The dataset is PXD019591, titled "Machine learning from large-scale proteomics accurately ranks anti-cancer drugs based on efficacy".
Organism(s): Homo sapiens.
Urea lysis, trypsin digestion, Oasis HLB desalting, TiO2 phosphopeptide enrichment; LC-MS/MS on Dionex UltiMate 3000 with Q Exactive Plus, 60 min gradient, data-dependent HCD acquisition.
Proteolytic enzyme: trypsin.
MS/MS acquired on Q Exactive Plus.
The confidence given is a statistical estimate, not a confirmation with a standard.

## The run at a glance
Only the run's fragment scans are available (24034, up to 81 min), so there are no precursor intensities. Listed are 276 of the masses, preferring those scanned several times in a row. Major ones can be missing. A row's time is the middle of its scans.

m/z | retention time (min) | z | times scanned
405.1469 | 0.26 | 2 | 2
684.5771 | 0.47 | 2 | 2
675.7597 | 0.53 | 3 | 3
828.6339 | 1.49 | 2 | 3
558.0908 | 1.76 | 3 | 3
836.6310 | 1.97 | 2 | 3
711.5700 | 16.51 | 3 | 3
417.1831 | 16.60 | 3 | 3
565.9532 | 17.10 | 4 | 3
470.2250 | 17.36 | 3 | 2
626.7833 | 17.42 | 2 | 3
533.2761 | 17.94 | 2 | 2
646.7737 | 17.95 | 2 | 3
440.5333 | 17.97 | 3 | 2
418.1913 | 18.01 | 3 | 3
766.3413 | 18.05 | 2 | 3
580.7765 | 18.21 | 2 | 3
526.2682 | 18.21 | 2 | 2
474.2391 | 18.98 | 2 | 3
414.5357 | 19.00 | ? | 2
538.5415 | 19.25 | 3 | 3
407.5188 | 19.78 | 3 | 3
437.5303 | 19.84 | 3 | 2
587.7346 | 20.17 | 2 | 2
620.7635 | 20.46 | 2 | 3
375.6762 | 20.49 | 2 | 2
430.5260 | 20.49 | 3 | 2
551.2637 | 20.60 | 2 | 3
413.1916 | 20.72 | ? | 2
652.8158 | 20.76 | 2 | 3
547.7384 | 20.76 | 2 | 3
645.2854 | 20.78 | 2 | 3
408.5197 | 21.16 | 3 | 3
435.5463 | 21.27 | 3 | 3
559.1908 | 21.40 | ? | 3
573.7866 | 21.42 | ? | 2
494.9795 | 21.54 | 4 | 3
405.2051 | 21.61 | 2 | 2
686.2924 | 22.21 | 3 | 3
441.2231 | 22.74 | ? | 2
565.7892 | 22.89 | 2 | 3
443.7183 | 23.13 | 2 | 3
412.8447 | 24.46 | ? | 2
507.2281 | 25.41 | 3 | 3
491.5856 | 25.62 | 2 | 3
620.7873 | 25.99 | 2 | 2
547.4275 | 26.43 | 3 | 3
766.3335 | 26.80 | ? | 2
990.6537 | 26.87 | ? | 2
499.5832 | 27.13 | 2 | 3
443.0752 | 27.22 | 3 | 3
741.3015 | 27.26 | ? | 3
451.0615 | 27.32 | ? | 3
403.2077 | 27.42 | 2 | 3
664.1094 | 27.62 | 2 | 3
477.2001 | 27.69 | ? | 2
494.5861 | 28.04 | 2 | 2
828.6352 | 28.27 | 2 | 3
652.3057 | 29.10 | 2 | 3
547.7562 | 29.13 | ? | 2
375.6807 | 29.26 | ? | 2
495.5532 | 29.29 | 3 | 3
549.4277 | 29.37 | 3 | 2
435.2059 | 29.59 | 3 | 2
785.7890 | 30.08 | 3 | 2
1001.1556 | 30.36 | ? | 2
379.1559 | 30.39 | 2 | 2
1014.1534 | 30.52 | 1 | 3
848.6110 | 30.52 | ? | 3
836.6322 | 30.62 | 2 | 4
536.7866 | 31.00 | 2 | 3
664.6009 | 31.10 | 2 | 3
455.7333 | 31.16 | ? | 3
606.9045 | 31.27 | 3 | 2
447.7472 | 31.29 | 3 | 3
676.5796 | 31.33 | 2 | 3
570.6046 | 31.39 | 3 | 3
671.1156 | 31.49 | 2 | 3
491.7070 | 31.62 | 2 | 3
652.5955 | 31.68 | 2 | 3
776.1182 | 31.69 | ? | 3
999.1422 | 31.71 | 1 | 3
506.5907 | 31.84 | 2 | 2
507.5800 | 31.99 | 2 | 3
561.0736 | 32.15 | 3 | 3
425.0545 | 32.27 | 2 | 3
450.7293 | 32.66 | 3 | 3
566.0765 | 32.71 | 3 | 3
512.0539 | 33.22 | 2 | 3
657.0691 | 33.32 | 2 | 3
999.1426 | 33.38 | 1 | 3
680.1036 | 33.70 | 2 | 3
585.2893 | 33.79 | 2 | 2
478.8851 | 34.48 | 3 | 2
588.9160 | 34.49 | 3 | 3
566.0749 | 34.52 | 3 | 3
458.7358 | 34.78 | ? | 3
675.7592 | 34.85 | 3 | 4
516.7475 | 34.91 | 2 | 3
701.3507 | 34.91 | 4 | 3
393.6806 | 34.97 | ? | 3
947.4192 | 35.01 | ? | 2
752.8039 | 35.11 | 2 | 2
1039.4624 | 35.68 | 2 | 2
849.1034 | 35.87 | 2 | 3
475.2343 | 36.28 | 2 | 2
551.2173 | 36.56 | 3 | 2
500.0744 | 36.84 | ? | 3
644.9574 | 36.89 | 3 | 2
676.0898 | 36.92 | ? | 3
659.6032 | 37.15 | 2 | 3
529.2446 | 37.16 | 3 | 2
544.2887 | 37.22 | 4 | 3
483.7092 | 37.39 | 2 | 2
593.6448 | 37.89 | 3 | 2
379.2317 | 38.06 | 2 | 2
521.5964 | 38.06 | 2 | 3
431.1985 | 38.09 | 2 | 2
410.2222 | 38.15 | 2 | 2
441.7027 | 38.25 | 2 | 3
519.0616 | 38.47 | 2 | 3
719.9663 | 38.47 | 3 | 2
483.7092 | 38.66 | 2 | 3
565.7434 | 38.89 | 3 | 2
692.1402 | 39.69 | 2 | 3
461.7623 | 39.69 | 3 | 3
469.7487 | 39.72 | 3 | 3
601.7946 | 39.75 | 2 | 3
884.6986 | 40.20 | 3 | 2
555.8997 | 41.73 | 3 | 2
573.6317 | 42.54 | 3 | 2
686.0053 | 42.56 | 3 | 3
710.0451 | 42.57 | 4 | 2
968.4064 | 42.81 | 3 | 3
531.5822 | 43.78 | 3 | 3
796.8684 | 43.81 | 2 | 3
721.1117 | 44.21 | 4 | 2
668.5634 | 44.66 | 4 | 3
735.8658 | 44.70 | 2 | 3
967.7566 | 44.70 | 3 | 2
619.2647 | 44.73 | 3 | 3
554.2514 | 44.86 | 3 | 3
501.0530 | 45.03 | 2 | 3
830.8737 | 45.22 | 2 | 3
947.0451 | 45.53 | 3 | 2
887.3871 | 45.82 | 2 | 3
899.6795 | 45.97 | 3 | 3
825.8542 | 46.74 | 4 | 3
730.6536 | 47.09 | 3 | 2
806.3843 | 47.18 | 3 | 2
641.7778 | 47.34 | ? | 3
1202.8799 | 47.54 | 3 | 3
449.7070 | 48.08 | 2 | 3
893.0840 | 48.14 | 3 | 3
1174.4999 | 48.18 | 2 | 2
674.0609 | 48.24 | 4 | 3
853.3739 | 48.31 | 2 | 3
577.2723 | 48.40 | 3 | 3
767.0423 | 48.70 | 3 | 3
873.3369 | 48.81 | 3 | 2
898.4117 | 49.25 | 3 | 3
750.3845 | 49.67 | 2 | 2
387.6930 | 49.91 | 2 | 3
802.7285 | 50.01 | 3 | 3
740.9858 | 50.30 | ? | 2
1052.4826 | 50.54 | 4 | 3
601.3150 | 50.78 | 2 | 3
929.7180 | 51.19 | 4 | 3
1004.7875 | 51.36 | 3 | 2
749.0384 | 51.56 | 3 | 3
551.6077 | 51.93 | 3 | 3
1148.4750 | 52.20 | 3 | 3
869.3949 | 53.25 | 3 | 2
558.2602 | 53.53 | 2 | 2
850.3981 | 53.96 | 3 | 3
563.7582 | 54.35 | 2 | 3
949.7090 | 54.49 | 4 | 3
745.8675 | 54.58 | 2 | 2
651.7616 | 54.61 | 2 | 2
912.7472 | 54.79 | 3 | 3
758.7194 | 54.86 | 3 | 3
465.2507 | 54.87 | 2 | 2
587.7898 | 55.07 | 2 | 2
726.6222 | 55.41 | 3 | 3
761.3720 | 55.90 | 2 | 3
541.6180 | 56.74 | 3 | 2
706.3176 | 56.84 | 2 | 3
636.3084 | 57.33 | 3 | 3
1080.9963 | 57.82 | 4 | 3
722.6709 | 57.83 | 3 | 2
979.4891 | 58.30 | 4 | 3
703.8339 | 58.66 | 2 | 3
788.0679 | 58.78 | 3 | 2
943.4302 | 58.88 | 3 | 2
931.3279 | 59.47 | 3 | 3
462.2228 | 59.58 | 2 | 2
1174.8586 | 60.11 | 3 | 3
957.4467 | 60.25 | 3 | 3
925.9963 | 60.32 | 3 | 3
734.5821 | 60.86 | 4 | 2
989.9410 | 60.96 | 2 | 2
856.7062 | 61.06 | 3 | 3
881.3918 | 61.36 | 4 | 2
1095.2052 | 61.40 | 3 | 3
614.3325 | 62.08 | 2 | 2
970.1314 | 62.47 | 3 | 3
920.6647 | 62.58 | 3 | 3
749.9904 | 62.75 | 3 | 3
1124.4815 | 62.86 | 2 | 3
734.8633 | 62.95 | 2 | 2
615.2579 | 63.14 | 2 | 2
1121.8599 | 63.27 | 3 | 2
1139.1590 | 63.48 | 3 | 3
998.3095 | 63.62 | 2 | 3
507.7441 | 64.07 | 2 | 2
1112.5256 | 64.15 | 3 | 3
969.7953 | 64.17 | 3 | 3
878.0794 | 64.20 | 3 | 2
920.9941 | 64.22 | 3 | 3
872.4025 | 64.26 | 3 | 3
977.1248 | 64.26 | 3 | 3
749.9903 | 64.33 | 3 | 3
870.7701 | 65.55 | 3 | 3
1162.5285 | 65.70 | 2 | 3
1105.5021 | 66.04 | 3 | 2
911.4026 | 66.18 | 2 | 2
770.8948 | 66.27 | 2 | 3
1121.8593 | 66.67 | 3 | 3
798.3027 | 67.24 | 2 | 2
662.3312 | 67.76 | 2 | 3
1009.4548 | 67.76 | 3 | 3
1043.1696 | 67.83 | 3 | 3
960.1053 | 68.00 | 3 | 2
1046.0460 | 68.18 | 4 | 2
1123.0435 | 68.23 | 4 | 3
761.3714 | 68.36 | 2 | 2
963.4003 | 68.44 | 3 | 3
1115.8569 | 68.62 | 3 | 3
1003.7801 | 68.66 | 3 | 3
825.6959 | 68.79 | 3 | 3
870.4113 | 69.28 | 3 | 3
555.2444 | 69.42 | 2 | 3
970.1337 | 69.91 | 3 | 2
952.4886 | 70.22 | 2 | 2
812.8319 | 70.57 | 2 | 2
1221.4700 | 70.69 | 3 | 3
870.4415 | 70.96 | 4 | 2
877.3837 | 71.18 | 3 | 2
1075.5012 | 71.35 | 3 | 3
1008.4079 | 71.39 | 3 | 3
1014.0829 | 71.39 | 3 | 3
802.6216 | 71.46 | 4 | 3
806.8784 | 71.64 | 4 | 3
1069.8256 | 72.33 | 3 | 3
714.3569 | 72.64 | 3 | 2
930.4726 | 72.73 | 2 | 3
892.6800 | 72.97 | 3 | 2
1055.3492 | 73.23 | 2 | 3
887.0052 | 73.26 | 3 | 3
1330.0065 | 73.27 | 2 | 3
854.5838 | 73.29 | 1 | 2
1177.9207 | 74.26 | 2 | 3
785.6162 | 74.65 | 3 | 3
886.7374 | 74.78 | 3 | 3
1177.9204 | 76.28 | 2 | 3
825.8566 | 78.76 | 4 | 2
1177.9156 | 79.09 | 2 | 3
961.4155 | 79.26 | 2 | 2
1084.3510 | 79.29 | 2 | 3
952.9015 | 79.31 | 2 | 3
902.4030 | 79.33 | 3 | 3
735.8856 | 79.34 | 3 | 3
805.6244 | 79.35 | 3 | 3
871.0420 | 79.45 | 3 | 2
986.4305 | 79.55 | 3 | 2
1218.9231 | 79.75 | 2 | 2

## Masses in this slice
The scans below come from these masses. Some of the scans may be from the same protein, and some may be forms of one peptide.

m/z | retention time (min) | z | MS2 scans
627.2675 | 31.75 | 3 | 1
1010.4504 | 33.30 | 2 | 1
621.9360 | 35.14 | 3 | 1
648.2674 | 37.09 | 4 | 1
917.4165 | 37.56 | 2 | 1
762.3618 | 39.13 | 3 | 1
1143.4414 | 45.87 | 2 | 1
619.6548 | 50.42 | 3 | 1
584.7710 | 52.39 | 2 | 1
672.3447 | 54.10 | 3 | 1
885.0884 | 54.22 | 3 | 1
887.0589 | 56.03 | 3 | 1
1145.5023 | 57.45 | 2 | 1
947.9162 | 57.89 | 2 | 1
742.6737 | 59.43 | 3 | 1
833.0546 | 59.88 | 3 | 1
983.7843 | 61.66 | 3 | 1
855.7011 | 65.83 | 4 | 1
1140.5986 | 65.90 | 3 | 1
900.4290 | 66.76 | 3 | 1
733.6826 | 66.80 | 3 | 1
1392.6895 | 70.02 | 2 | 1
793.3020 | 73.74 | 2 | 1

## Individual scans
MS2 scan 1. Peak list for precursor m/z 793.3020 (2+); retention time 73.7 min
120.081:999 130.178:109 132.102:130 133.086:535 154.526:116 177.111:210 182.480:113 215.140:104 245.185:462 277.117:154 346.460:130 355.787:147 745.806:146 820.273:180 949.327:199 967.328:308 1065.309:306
Top hit: FFDS[+79.9663]EDEDFEIL
ID confidence: probable
Alternative assignments: nothing close
Protein: Cysteine protease ATG4B (ATG4B, Q9Y4P1)
What each peak is: 120.081 is Imm-F; 245.185 is y2; 967.328 is b8-H3PO4; 1065.309 is b8; 277.117 is internal FE; 132.102 is y1

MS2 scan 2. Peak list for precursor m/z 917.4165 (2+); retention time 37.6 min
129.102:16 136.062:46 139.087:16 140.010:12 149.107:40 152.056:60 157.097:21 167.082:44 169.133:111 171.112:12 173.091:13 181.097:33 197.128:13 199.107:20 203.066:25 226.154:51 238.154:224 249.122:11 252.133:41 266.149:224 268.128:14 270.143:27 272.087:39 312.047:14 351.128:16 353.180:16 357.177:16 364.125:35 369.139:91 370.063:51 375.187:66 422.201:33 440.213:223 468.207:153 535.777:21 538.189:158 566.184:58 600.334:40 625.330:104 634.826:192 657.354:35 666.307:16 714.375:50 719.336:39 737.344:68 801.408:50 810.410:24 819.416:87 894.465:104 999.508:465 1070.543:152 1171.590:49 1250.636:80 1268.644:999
Top hit: SDS[+79.9663]PVPTAPTSGGPKPSTA
ID confidence: confident
Alternative assignments: nothing close
Protein: N(6)-adenosine-methyltransferase catalytic subunit METTL3 (METTL3, Q86U44)
What each peak is: 1268.644 is y14; 999.508 is y11; 634.826 is y14++; 538.189 is a5; 468.207 is b5-H3PO4; 1070.543 is y12; 169.133 is internal PV-CO; 369.139 is b4-H3PO4; 1250.636 is y14-H2O; 737.344 is b8-H3PO4; 375.187 is y4; 566.184 is b5; 370.063 is b3; 226.154 is internal PK; 714.375 is y8; 801.408 is y9; 1171.590 is y13; 252.133 is internal PTA-H2O; 600.334 is y6; 272.087 is b3-H3PO4; 364.125 is internal S[+79.9663]PV; 657.354 is y7; 181.097 is internal PT-H2O; 270.143 is internal PTA; 203.066 is b2; 535.777 is y12++; 199.107 is internal PT; 357.177 is y4-H2O; 666.307 is b7-H3PO4; 197.128 is internal PV; 173.091 is y2-H2O; 171.112 is internal PT-CO

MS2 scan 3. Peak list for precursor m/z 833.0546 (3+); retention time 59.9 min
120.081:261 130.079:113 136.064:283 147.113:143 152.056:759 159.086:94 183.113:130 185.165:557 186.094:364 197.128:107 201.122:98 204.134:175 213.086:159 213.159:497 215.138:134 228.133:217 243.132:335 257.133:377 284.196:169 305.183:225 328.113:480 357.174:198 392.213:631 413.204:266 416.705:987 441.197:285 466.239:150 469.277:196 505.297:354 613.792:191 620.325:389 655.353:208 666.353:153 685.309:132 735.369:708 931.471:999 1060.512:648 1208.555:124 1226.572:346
Top hit: VLAGQWTGS[+79.9663]TENLEVPDDISTGK
ID confidence: possible
Alternative assignments: VLAGQWTGST[+79.9663]ENLEVPDDISTGK (unlikely); VLAGQWT[+79.9663]GSTENLEVPDDISTGK (unlikely)
Protein: Girdin (CCDC88A, Q3V6T2)
What each peak is (first sequence): 931.471 is y9; 416.705 is y8++; 1060.512 is y10; 392.213 is y4; 185.165 is a2; 213.159 is b2; 328.113 is internal PDD; 620.325 is y6; 505.297 is y5; 1226.572 is b12-H3PO4; 243.132 is internal LE; 441.197 is internal EVPD; 305.183 is y3; 228.133 is internal NL; 655.353 is b6; 357.174 is internal ENL; 469.277 is b5; 204.134 is y2; 284.196 is b3; 213.086 is internal PD; 466.239 is y9++; 147.113 is y1; 215.138 is internal LE-CO; 183.113 is internal IS-H2O; 197.128 is internal VP; 201.122 is internal IS

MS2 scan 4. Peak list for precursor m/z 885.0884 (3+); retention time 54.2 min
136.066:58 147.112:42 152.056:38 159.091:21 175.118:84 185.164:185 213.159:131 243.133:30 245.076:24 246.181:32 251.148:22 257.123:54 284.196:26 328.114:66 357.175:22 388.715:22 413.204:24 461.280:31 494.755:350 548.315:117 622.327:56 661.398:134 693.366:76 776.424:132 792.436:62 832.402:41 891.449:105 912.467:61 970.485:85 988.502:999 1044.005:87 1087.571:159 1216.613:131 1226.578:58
Top hit: VLAGQWTGS[+79.9663]TENLEVPDDISTGKR
ID confidence: possible
Alternative assignments: VLAGQWT[+79.9663]GSTENLEVPDDISTGKR (unlikely); VLAGQWTGST[+79.9663]ENLEVPDDISTGKR (unlikely)
Protein: Girdin (CCDC88A, Q3V6T2)
What each peak is (first sequence): 988.502 is y9; 494.755 is y9++; 185.164 is a2; 1087.571 is y10; 661.398 is y6; 776.424 is y7; 213.159 is b2; 1216.613 is y11; 548.315 is y5; 891.449 is y8; 1044.005 is y19-H3PO4++; 970.485 is y9-H2O; 175.118 is y1; 328.114 is internal PDD; 1226.578 is b12-H3PO4; 257.123 is internal AGQ; 461.280 is y4; 243.133 is internal LE; 284.196 is b3; 388.715 is y7++; 357.175 is internal ENL; 159.091 is Imm-W

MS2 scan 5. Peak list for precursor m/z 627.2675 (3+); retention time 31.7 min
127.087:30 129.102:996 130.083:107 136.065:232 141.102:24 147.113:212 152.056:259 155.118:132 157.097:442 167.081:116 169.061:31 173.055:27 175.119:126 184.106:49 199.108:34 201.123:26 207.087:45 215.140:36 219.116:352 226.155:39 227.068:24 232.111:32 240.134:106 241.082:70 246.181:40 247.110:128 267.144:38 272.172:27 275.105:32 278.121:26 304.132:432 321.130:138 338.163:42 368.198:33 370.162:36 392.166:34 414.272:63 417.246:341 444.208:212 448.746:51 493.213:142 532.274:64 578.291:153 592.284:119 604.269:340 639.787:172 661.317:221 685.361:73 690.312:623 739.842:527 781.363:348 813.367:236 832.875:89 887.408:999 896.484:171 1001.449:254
Top hit: GVM[+15.9949]VTAS[+79.9663]HNPEEDNGVK
ID confidence: confident
Alternative assignments: nothing close
Protein: Phosphoacetylglucosamine mutase (PGM3, O95394)
What each peak is: 887.408 is y8; 129.102 is a2; 690.312 is y13-H3PO4++; 739.842 is y14-H3PO4++; 157.097 is b2; 304.132 is b3; 219.116 is internal VM[+15.9949]-CO; 781.363 is b8-H3PO4; 417.246 is y4; 604.269 is y11-H3PO4++; 1001.449 is y9; 813.367 is y15-H3PO4++; 661.317 is y6; 444.208 is y8++; 147.113 is y1; 639.787 is y12-H3PO4++; 247.110 is internal VM[+15.9949]; 240.134 is b3-CH4SO; 532.274 is y5; 246.181 is y2; 201.123 is internal VT

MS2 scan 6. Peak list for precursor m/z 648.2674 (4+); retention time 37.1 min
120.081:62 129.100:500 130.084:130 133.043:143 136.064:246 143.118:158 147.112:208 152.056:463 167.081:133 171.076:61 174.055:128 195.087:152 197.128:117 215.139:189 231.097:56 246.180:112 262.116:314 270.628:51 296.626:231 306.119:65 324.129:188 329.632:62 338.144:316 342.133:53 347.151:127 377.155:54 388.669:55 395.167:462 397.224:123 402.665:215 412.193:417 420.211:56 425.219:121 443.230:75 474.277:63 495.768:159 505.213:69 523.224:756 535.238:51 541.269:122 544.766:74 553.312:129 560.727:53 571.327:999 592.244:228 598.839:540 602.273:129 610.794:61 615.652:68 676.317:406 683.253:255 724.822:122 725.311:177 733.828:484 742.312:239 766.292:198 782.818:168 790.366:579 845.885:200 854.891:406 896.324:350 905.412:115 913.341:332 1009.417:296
Top hit: HGEAQC[+57.0215]TELDMDDGRHS[+79.9663]PPMVK
ID confidence: confident
Alternative assignments: nothing close
Protein: Phosphoribosyl pyrophosphate synthase-associated protein 1 (PRPSAP1, Q14558)
What each peak is: 571.327 is y5; 523.224 is b5; 790.366 is y14-H3PO4++; 129.100 is y1-H2O; 733.828 is y13-H3PO4++; 395.167 is b4; 676.317 is y12-H3PO4++; 854.891 is y15-H3PO4++; 896.324 is b8-NH3; 913.341 is b8; 262.116 is b5++; 1009.417 is b9-NH3; 683.253 is b6; 147.112 is y1; 766.292 is b7-H2O; 324.129 is b3; 725.311 is y12++; 782.818 is y13++; 495.768 is y9-H3PO4++; 195.087 is b2; 133.043 is Imm-C(cam); 130.084 is y1-NH3; 602.273 is y10++; 425.219 is internal PPMV; 905.412 is y16-H3PO4++; 246.180 is y2; 544.766 is y9++; 505.213 is b5-H2O; 306.119 is b3-H2O; 474.277 is y4; 610.794 is y11-H3PO4++; 231.097 is internal TE; 377.155 is b4-H2O; 342.133 is b6++

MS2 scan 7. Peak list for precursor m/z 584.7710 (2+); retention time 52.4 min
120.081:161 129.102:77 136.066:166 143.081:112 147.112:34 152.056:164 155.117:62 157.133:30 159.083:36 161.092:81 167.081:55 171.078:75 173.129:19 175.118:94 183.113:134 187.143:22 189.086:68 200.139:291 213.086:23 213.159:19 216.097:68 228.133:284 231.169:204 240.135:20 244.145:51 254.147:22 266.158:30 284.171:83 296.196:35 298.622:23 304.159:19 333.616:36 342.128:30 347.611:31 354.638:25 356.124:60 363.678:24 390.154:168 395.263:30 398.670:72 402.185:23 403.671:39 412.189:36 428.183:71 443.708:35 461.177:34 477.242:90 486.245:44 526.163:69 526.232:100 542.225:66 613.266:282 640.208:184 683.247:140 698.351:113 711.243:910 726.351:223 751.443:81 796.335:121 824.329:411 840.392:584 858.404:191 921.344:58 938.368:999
Top hit: SRS[+79.9663]DNALNLV
ID confidence: likely
Alternative assignments: S[+79.9663]RSDNALNLV (unlikely)
Protein: Prickle-like protein 1 (PRICKLE1, Q96MT3)
What each peak is (first sequence): 938.368 is b8; 711.243 is b6; 840.392 is b8-H3PO4; 824.329 is b7; 200.139 is internal LN-CO; 228.133 is internal LN; 613.266 is b6-H3PO4; 726.351 is b7-H3PO4; 231.169 is y2; 640.208 is b5; 683.247 is a6; 796.335 is a7; 526.232 is b9++; 477.242 is b9-H3PO4++; 428.183 is b4-H3PO4; 526.163 is b4; 542.225 is b5-H3PO4; 356.124 is b6++; 921.344 is b8-NH3; 244.145 is b2; 461.177 is b8-NH3++; 347.611 is b6-NH3++; 363.678 is b7-H3PO4++; 213.159 is y2-H2O

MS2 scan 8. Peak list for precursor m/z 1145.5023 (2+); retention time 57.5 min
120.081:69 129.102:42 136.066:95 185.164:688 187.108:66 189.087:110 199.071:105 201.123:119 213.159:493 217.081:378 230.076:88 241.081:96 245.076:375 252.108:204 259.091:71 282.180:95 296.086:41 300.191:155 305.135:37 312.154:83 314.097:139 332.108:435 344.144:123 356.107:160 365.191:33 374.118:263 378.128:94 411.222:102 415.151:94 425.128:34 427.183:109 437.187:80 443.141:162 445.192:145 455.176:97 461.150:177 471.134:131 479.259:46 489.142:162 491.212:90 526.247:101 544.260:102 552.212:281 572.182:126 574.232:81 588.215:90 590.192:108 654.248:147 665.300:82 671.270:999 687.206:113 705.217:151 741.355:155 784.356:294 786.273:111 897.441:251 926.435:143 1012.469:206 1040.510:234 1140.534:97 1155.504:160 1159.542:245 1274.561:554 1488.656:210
Top hit: VLSEDEEDVDFDIIHNANDT
ID confidence: confident
Alternative assignments: nothing close
Protein: Filamin-B (FLNB, O75369)
What each peak is: 671.270 is y6; 185.164 is a2; 1274.561 is y11; 213.159 is b2; 332.108 is y3-NH3; 217.081 is y2-H2O; 245.076 is internal ED; 784.356 is y7; 374.118 is internal EDE; 897.441 is y8; 1159.542 is y10; 1488.656 is y13; 1012.469 is y9; 252.108 is internal HN; 461.150 is internal SEDE; 489.142 is internal DEED; 356.107 is internal EDE-H2O; 300.191 is b3; 654.248 is y6-NH3; 445.192 is internal LSED; 344.144 is internal EDV; 201.123 is internal LS; 544.260 is b5; 411.222 is b4-H2O; 526.247 is b5-H2O; 241.081 is internal EE-H2O; 282.180 is b3-H2O; 378.128 is internal DFD; 491.212 is internal DFDI; 230.076 is internal ND; 437.187 is internal HNAN; 259.091 is internal EE; 120.081 is Imm-F; 479.259 is internal DIIH; 365.191 is internal IHN

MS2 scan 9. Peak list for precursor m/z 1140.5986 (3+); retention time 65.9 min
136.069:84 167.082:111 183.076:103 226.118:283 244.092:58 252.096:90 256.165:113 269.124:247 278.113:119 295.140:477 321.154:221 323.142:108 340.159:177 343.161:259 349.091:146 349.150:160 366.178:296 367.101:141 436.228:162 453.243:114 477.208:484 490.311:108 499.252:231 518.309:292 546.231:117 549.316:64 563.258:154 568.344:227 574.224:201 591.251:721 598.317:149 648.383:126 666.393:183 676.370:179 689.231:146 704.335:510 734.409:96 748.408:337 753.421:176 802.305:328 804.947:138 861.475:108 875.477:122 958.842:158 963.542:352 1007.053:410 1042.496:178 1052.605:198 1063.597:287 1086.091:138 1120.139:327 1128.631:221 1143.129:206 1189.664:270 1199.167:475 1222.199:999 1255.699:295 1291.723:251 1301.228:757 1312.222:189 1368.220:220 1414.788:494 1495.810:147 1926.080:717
Top hit: QAS[+79.9663]PQNLGTPGLLHPQTSPLLHSLVGQHILSV
ID confidence: probable
Alternative assignments: nothing close
Protein: Multifunctional protein CAD (CAD, P27708)
What each peak is: 1222.199 is y23++; 1301.228 is y25++; 1926.080 is y18; 1414.788 is y27++; 963.542 is y18++; 802.305 is b7-NH3; 366.178 is b4-H3PO4; 518.309 is internal PGLLH; 1189.664 is y11; 269.124 is b3-H3PO4; 568.344 is y5; 1052.605 is y10; 340.159 is internal PQN; 753.421 is y7; 436.228 is internal GQHI; 349.091 is b3-H2O; 689.231 is b6-NH3; 367.101 is b3; 453.243 is internal PQNL; 183.076 is b2-NH3

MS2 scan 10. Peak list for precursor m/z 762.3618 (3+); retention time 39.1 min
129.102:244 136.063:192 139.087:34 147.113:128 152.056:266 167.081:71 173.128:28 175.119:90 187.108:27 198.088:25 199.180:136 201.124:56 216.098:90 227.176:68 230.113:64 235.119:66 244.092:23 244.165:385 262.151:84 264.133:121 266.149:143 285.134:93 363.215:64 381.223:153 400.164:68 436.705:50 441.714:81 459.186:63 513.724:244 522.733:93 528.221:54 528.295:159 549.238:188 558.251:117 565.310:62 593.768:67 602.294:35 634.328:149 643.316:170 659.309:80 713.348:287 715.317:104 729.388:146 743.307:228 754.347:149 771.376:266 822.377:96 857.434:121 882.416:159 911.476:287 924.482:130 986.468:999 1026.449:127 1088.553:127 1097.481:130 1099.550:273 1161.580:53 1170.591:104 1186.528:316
Top hit: ILNSHS[+79.9663]PAGSAAISQQDFHPK
ID confidence: probable
Alternative assignments: nothing close
Protein: Ubiquitin carboxyl-terminal hydrolase 24 (USP24, Q9UPU5)
What each peak is: 986.468 is y8; 244.165 is y2; 1186.528 is b12; 1099.550 is y9; 771.376 is y6; 129.102 is y1-H2O; 513.724 is b10-H2O++; 549.238 is b11-H2O++; 643.316 is y5; 528.295 is y4; 882.416 is y7-NH3; 381.223 is y3; 634.328 is b6-H3PO4; 754.347 is y6-NH3; 199.180 is a2; 1097.481 is b11-H2O; 147.113 is y1; 1088.553 is b12-H3PO4; 1026.449 is b10-H2O; 558.251 is b11++; 1170.591 is y10; 285.134 is internal FH; 522.733 is b10++; 216.098 is internal SQ; 441.714 is y7-NH3++; 400.164 is internal DFH; 227.176 is b2; 593.768 is b12++; 235.119 is internal HP; 230.113 is internal SAA; 363.215 is y3-H2O; 459.186 is internal SQQD; 565.310 is b5; 201.124 is internal IS; 528.221 is internal QDFH; 173.128 is internal IS-CO; 198.088 is internal SQ-H2O; 244.092 is internal QD

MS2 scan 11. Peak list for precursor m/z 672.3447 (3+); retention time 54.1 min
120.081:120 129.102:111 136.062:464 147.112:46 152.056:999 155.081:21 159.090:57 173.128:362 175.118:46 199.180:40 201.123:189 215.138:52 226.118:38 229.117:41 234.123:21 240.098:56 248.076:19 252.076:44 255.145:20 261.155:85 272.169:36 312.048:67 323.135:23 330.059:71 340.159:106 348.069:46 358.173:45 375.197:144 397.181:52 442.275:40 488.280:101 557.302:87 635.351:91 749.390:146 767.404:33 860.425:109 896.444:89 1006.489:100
Top hit: SLAGPGGQVEIEQNFLNNK
ID confidence: confident
Alternative assignments: nothing close
Protein: Trimethylguanosine synthase (TGS1, Q96RS0)
What each peak is: 173.128 is a2; 201.123 is b2; 749.390 is y6; 375.197 is y3; 120.081 is Imm-F; 129.102 is y1-H2O; 860.425 is y7-NH3; 340.159 is internal PGGQ; 488.280 is y4; 1006.489 is y8; 635.351 is y5; 896.444 is b10; 261.155 is y2; 147.112 is y1; 358.173 is y3-NH3; 226.118 is internal AGP; 767.404 is b9

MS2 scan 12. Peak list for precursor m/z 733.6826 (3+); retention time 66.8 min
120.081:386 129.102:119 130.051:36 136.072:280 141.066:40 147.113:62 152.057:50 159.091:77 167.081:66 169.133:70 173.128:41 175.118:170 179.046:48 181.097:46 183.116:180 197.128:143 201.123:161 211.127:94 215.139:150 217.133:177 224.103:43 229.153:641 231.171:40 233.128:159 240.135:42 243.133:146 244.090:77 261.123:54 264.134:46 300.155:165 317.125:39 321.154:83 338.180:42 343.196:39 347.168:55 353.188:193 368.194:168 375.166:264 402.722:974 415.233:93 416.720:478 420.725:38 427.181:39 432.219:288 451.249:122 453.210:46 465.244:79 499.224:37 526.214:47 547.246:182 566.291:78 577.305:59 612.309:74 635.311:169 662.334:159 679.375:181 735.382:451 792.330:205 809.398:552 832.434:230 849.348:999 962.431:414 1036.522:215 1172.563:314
Top hit: VPFAPGPS[+79.9663]PPPLLGNMDQER
ID confidence: confident
Alternative assignments: nothing close
Protein: GRB10-interacting GYF protein 1 (GIGYF1, O75420)
What each peak is: 849.348 is y7; 735.382 is b8-H3PO4; 962.431 is y8; 120.081 is Imm-F; 1172.563 is y10; 432.219 is y3; 832.434 is b9-H3PO4; 792.330 is y6; 547.246 is y4; 175.118 is y1; 635.311 is y11++; 197.128 is b2; 415.233 is b4; 169.133 is a2

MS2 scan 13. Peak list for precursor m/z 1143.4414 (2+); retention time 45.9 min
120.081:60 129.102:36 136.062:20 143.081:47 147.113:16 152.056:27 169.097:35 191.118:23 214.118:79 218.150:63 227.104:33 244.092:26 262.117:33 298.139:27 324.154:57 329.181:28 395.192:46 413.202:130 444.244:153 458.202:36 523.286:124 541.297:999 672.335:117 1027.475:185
Top hit: AAAFNEDEDS[+79.9663]EPEEMPPEAK
ID confidence: probable
Alternative assignments: nothing close
Protein: PEST proteolytic signal-containing nuclear protein (PCNP, Q8WW12)
What each peak is: 541.297 is y5; 1027.475 is y9; 444.244 is y4; 523.286 is y5-H2O; 672.335 is y6; 214.118 is b3; 218.150 is y2; 120.081 is Imm-F; 324.154 is internal PPE; 143.081 is b2; 395.192 is internal PPEA; 129.102 is y1-H2O; 458.202 is b5-NH3; 227.104 is internal EP; 262.117 is internal FN; 329.181 is y3-H2O; 298.139 is internal PEA; 244.092 is internal NE; 147.113 is y1

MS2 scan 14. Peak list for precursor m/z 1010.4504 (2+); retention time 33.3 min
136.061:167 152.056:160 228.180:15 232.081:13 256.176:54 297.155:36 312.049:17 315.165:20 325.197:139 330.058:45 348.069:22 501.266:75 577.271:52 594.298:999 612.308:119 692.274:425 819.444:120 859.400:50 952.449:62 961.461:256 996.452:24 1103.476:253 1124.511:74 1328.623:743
Top hit: RVS[+79.9663]GPDPKPGSNC[+57.0215]SPAQSV
ID confidence: probable
Alternative assignments: nothing close
Protein: Ubiquitin-like modifier-activating enzyme 1 (UBA1, P22314)
What each peak is: 594.298 is b6-H3PO4; 1328.623 is y13; 692.274 is b6; 961.461 is p-H3PO4++; 1103.476 is y11; 325.197 is b3-H3PO4; 819.444 is b8-H3PO4; 501.266 is y5; 256.176 is b2; 859.400 is b17-H3PO4++; 297.155 is internal PAQ; 315.165 is y3-H2O; 228.180 is a2

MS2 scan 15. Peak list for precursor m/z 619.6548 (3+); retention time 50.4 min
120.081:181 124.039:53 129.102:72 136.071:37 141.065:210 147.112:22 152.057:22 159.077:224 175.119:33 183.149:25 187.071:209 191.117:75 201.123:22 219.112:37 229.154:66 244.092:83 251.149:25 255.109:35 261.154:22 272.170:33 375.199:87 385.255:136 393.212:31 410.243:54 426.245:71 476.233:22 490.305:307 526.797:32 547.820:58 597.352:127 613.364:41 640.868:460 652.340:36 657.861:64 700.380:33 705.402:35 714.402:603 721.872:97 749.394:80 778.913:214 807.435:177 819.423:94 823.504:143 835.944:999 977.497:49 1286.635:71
Top hit: GEGGEFSVDRPIIDRPI
ID confidence: confident
Alternative assignments: nothing close
Protein: SERPINE1 mRNA-binding protein 1 (SERBP1, Q8NC51)
What each peak is: 835.944 is y15++; 714.402 is y12++; 640.868 is y11++; 490.305 is y8++; 159.077 is a2; 187.071 is b2; 120.081 is Imm-F; 807.435 is y14++; 823.504 is y7; 385.255 is y3; 597.352 is y10++; 244.092 is b3; 229.154 is y2; 547.820 is y9++; 613.364 is y5; 705.402 is y12-H2O++

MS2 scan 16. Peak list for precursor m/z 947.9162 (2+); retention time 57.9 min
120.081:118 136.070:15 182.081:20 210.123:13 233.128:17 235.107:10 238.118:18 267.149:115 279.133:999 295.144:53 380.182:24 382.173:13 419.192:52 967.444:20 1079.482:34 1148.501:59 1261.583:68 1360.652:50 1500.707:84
Top hit: FFSSETTAAHS[+79.9663]LVGTPY
ID confidence: likely
Alternative assignments: FFSS[+79.9663]ETTAAHSLVGTPY (unlikely); FFSSET[+79.9663]TAAHSLVGTPY (unlikely)
Protein: Serine/threonine-protein kinase Nek6 (NEK6, Q9HC98)
What each peak is (first sequence): 279.133 is y2; 120.081 is Imm-F; 267.149 is a2; 1261.583 is b12-H3PO4; 1148.501 is b11-H3PO4; 295.144 is b2; 419.192 is y4-H2O; 1360.652 is b13-H3PO4; 1079.482 is b10; 380.182 is y3; 182.081 is y1; 382.173 is b3; 235.107 is internal FS

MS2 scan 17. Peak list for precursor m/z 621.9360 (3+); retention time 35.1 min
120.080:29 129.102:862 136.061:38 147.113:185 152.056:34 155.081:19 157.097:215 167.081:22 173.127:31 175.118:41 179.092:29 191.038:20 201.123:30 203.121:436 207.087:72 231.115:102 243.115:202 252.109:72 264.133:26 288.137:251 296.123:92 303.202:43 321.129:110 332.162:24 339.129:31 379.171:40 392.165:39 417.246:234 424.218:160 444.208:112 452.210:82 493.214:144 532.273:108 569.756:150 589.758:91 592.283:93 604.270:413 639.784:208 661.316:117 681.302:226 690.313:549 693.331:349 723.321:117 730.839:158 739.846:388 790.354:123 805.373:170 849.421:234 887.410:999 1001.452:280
Relative to scan 5, the neutral mass is about 15.99 Da lighter. Recurring here: scan 5's b2, y1, y4, y5, y6, y8, y8++ and y9. Moved by the same mass: scan 5's b3 to 288.137.
Top hit: GVMVTAS[+79.9663]HNPEEDNGVK
ID confidence: probable
Alternative assignments: nothing close
Protein: Phosphoacetylglucosamine mutase (PGM3, O95394)
What each peak is: 887.410 is y8; 129.102 is a2; 690.313 is y13-H3PO4++; 203.121 is internal VM-CO; 604.270 is y11-H3PO4++; 739.846 is y14-H3PO4++; 1001.452 is y9; 288.137 is b3; 417.246 is y4; 157.097 is b2; 639.784 is y12-H3PO4++; 147.113 is y1; 805.373 is y15-H3PO4++; 569.756 is y10++; 790.354 is y7; 661.316 is y6; 444.208 is y8++; 532.273 is y5; 231.115 is internal VM; 252.109 is internal HN; 303.202 is y3; 173.127 is internal VT-CO; 201.123 is internal VT; 332.162 is internal MVT

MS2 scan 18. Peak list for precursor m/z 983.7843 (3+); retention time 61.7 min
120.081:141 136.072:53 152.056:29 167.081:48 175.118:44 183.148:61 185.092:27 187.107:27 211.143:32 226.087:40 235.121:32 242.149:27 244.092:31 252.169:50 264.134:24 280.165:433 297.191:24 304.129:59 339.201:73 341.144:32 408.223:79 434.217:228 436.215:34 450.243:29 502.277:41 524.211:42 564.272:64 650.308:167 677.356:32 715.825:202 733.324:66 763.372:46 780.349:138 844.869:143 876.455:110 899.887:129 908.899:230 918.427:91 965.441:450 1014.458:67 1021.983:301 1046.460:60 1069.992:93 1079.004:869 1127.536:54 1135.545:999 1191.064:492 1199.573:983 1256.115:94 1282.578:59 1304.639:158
Top hit: SSS[+79.9663]PLQLNLLQEEMPRPSESPDQMR
ID confidence: likely
Alternative assignments: SS[+79.9663]SPLQLNLLQEEMPRPSESPDQMR (unlikely); S[+79.9663]SSPLQLNLLQEEMPRPSESPDQMR (unlikely)
Protein: Period circadian protein homolog 3 (PER3, P56645)
What each peak is (first sequence): 1135.545 is y19++; 1199.573 is y20++; 1079.004 is y18++; 1191.064 is y20-NH3++; 965.441 is y16++; 1021.983 is y17++; 908.899 is y15++; 434.217 is y3; 715.825 is y12++; 650.308 is y11++; 1304.639 is y22++; 844.869 is y14++; 780.349 is y13++; 899.887 is y15-H2O++; 1256.115 is y21++; 1069.992 is y18-H2O++; 339.201 is internal PLQ; 733.324 is y6; 183.148 is internal PL-CO; 1046.460 is y9; 1282.578 is y11-NH3; 167.081 is internal PS-H2O; 175.118 is y1; 341.144 is b4-H3PO4; 211.143 is internal PL; 244.092 is b3-H3PO4; 242.149 is internal LQ; 185.092 is internal PS

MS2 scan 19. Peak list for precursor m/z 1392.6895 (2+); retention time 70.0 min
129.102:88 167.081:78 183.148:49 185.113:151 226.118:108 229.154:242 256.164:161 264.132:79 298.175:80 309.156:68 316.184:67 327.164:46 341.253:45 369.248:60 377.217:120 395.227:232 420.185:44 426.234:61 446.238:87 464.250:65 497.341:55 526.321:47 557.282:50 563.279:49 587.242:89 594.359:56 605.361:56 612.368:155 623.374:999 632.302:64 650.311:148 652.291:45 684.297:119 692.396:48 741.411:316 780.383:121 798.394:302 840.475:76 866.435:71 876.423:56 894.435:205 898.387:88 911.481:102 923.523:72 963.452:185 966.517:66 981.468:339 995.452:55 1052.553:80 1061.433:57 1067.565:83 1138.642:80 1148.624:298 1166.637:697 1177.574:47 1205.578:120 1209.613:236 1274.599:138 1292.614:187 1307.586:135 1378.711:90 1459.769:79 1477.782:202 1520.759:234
Top hit: LAALKDEPQTVPDVPSFGES[+79.9663]PPLSPI
ID confidence: probable
Alternative assignments: LAALKDEPQTVPDVPS[+79.9663]FGESPPLSPI (unlikely)
Protein: Transcription factor JunD (JUND, P17535)
What each peak is (first sequence): 623.374 is y6; 1166.637 is b11; 741.411 is b7; 1148.624 is b11-H2O; 229.154 is y2; 1209.613 is y12-H3PO4; 1520.759 is y15-H3PO4; 395.227 is internal PPLS; 1477.782 is b14; 256.164 is b3; 612.368 is b6; 1307.586 is y12; 226.118 is internal PQ; 1378.711 is b13; 1067.565 is b10; 1138.642 is a11; 298.175 is y3-H2O; 1459.769 is b14-H2O; 309.156 is internal PQT-H2O; 316.184 is y3; 966.517 is b9; 426.234 is internal PQTV; 369.248 is b4; 594.359 is b6-H2O; 605.361 is y6-H2O; 497.341 is b5; 692.396 is y7-H3PO4; 526.321 is y5; 327.164 is internal PQT; 341.253 is a4

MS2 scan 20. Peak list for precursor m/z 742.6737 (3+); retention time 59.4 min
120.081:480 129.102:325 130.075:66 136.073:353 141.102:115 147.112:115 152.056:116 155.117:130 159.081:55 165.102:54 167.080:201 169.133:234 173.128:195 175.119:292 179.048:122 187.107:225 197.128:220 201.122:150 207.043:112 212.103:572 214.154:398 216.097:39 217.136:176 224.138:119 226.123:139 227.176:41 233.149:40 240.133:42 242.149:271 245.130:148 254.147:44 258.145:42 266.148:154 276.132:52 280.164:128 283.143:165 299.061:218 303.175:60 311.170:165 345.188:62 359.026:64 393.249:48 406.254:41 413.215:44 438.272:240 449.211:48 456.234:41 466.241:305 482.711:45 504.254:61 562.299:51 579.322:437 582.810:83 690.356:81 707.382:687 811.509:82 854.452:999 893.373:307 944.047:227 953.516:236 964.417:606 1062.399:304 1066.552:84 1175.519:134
Top hit: SLPS[+79.9663]HMEEAPNVFQLYQR
ID confidence: likely
Alternative assignments: S[+79.9663]LPSHMEEAPNVFQLYQR (unlikely)
Protein: Intermembrane lipid transfer protein VPS13D (VPS13D, Q5THJ4)
What each peak is (first sequence): 854.452 is y6; 707.382 is y5; 964.417 is b9-H3PO4; 212.103 is internal PN; 120.081 is Imm-F; 579.322 is y4; 214.154 is internal QL-CO; 136.073 is Imm-Y; 893.373 is b8-H3PO4; 466.241 is y3; 1062.399 is b9; 175.119 is y1; 242.149 is internal QL; 953.516 is y7; 173.128 is a2; 311.170 is internal PNV; 201.122 is b2; 1175.519 is b11-H3PO4; 280.164 is b3-H2O; 582.810 is y9++; 690.356 is y5-NH3; 504.254 is b5-H3PO4; 303.175 is y2; 276.132 is internal FQ; 562.299 is y4-NH3; 449.211 is y3-NH3; 482.711 is b9-H3PO4++

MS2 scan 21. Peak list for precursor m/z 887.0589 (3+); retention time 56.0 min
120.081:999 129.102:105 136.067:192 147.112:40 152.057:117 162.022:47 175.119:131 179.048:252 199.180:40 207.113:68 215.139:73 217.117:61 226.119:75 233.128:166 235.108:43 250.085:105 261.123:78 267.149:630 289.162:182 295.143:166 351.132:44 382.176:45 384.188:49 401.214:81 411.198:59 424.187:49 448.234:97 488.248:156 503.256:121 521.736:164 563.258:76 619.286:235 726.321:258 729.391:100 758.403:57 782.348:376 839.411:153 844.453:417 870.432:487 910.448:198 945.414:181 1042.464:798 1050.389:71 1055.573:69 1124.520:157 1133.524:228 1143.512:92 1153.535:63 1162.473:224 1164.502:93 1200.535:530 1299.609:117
Top hit: FFSSETTAAHS[+79.9663]LVGTPYYMSPER via the M+1 peak
ID confidence: possible
Alternative assignments: FFSS[+79.9663]ETTAAHSLVGTPYYMSPER via the M+1 peak (unlikely); FFSSET[+79.9663]TAAHSLVGTPYYMSPER via the M+1 peak (unlikely); FFSSETT[+79.9663]AAHSLVGTPYYMSPER via the M+1 peak (unlikely)
Protein: Serine/threonine-protein kinase Nek6 (NEK6, Q9HC98)
What each peak is (first sequence): 120.081 is Imm-F; 1042.464 is y8; 267.149 is a2; 1200.535 is y10; 782.348 is y6; 619.286 is y5; 1133.524 is y21-H3PO4++; 945.414 is y7; 295.143 is b2; 233.128 is internal PY-CO; 521.736 is y8++; 488.248 is y4; 175.119 is y1; 1299.609 is y11; 1143.512 is y9; 401.214 is y3; 261.123 is internal PY; 563.258 is y9-H2O++; 207.113 is internal FS-CO; 384.188 is y3-NH3; 424.187 is internal PYY; 382.176 is b3; 235.108 is internal FS

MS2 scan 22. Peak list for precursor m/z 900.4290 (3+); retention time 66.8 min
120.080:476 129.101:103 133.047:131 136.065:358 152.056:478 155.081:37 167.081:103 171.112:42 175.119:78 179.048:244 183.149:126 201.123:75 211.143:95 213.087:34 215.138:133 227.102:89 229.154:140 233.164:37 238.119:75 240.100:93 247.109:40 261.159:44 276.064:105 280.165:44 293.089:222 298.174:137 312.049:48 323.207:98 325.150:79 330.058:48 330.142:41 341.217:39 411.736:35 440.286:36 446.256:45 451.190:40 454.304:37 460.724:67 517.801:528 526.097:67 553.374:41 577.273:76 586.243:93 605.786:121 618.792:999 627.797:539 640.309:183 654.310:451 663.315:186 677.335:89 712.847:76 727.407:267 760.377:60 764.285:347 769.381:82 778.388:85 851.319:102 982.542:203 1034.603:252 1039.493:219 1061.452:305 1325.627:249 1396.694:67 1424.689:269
Top hit: RPEFFTFGGNTAVLTPLSPSASENC[+57.0215]
ID confidence: confident
Alternative assignments: nothing close
Protein: Trafficking protein particle complex subunit 8 (TRAPPC8, Q9Y2L5)
What each peak is: 618.792 is b11-H2O++; 627.797 is b11++; 120.080 is Imm-F; 654.310 is b12-H2O++; 764.285 is y7; 1061.452 is y10; 1424.689 is b13; 1325.627 is b12; 179.048 is y1; 293.089 is y2; 1039.493 is b9; 663.315 is b12++; 298.174 is internal PLS; 215.138 is internal LT; 183.149 is internal PL-CO; 276.064 is y2-NH3; 851.319 is y8; 211.143 is internal PL; 586.243 is internal PSASEN; 677.335 is b5; 227.102 is internal PE; 778.388 is b6; 769.381 is b14++; 577.273 is b10++; 712.847 is b13++; 201.123 is internal LS; 1396.694 is a13; 760.377 is b6-H2O; 280.165 is internal PLS-H2O; 171.112 is internal AV; 330.142 is internal GGNT

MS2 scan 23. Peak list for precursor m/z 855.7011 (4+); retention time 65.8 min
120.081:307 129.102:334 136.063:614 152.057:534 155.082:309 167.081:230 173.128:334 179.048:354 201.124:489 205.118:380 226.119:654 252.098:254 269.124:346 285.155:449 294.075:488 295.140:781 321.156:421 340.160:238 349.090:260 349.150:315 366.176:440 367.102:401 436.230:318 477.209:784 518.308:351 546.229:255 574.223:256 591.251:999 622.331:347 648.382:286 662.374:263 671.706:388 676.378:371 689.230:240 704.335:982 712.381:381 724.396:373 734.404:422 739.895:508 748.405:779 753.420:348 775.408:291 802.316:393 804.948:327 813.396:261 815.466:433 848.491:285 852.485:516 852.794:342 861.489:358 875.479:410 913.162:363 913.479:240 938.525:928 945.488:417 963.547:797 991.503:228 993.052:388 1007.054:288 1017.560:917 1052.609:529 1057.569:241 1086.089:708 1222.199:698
Same neutral mass as scan 9, in a different charge state and at about the same time. Shared peaks include that scan's b3, y7, y10, y18++ and y23++.
Top hit: QAS[+79.9663]PQNLGTPGLLHPQTSPLLHSLVGQHILSV
ID confidence: probable
Alternative assignments: nothing close
Protein: Multifunctional protein CAD (CAD, P27708)
What each peak is: 963.547 is y18++; 1222.199 is y23++; 1052.609 is y10; 852.485 is y8; 366.176 is b4-H3PO4; 367.102 is b3; 802.316 is b7-NH3; 205.118 is y2; 753.420 is y7; 269.124 is b3-H3PO4; 349.090 is b3-H2O; 689.230 is b6-NH3

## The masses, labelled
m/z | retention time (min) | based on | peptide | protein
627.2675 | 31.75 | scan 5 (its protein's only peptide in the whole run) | GVM[+15.9949]VTAS[+79.9663]HNPEEDNGVK | PGM3 (rests on one peptide)
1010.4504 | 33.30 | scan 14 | RVS[+79.9663]GPDPKPGSNC[+57.0215]SPAQSV | UBA1
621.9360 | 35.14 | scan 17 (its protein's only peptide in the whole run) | GVMVTAS[+79.9663]HNPEEDNGVK | PGM3 (rests on one peptide)
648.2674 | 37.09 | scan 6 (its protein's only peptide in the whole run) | HGEAQC[+57.0215]TELDMDDGRHS[+79.9663]PPMVK | PRPSAP1 (rests on one peptide)
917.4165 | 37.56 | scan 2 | SDS[+79.9663]PVPTAPTSGGPKPSTA | METTL3
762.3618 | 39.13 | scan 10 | ILNSHS[+79.9663]PAGSAAISQQDFHPK | USP24
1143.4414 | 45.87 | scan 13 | AAAFNEDEDS[+79.9663]EPEEMPPEAK | PCNP
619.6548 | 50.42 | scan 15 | GEGGEFSVDRPIIDRPI | SERBP1
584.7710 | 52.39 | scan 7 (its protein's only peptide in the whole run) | SRS[+79.9663]DNALNLV (site uncertain) | PRICKLE1 (rests on one peptide)
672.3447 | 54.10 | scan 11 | SLAGPGGQVEIEQNFLNNK | TGS1
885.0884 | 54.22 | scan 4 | VLAGQWTGS[+79.9663]TENLEVPDDISTGKR (site uncertain) | CCDC88A
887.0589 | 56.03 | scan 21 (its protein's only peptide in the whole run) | FFSSETTAAHS[+79.9663]LVGTPYYMSPER via the M+1 peak (site uncertain) | NEK6 (rests on one peptide)
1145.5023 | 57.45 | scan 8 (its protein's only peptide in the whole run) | VLSEDEEDVDFDIIHNANDT | FLNB (rests on one peptide)
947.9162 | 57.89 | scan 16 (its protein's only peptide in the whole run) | FFSSETTAAHS[+79.9663]LVGTPY (site uncertain) | NEK6 (rests on one peptide)
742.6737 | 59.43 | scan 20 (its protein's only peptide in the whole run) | SLPS[+79.9663]HMEEAPNVFQLYQR (site uncertain) | VPS13D (rests on one peptide)
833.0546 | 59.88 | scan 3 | VLAGQWTGS[+79.9663]TENLEVPDDISTGK (site uncertain) | CCDC88A
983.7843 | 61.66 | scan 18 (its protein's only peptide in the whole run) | SSS[+79.9663]PLQLNLLQEEMPRPSESPDQMR (site uncertain) | PER3 (rests on one peptide)
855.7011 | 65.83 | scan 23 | QAS[+79.9663]PQNLGTPGLLHPQTSPLLHSLVGQHILSV | CAD
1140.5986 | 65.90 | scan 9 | QAS[+79.9663]PQNLGTPGLLHPQTSPLLHSLVGQHILSV | CAD
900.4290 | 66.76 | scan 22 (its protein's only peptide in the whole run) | RPEFFTFGGNTAVLTPLSPSASENC[+57.0215] | TRAPPC8 (rests on one peptide)
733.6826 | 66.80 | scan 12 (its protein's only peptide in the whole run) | VPFAPGPS[+79.9663]PPPLLGNMDQER | GIGYF1 (rests on one peptide)
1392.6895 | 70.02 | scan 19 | LAALKDEPQTVPDVPSFGES[+79.9663]PPLSPI (site uncertain) | JUND
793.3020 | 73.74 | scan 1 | FFDS[+79.9663]EDEDFEIL | ATG4B

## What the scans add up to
- Scans 3 and 4: 2 peptides of Girdin (CCDC88A, Q3V6T2). These scans cover residues 1500-1523 of its 1871 residues.
- Scans 16 and 21: 2 peptides of Serine/threonine-protein kinase Nek6 (NEK6, Q9HC98). These scans cover residues 196-218 of its 313 residues.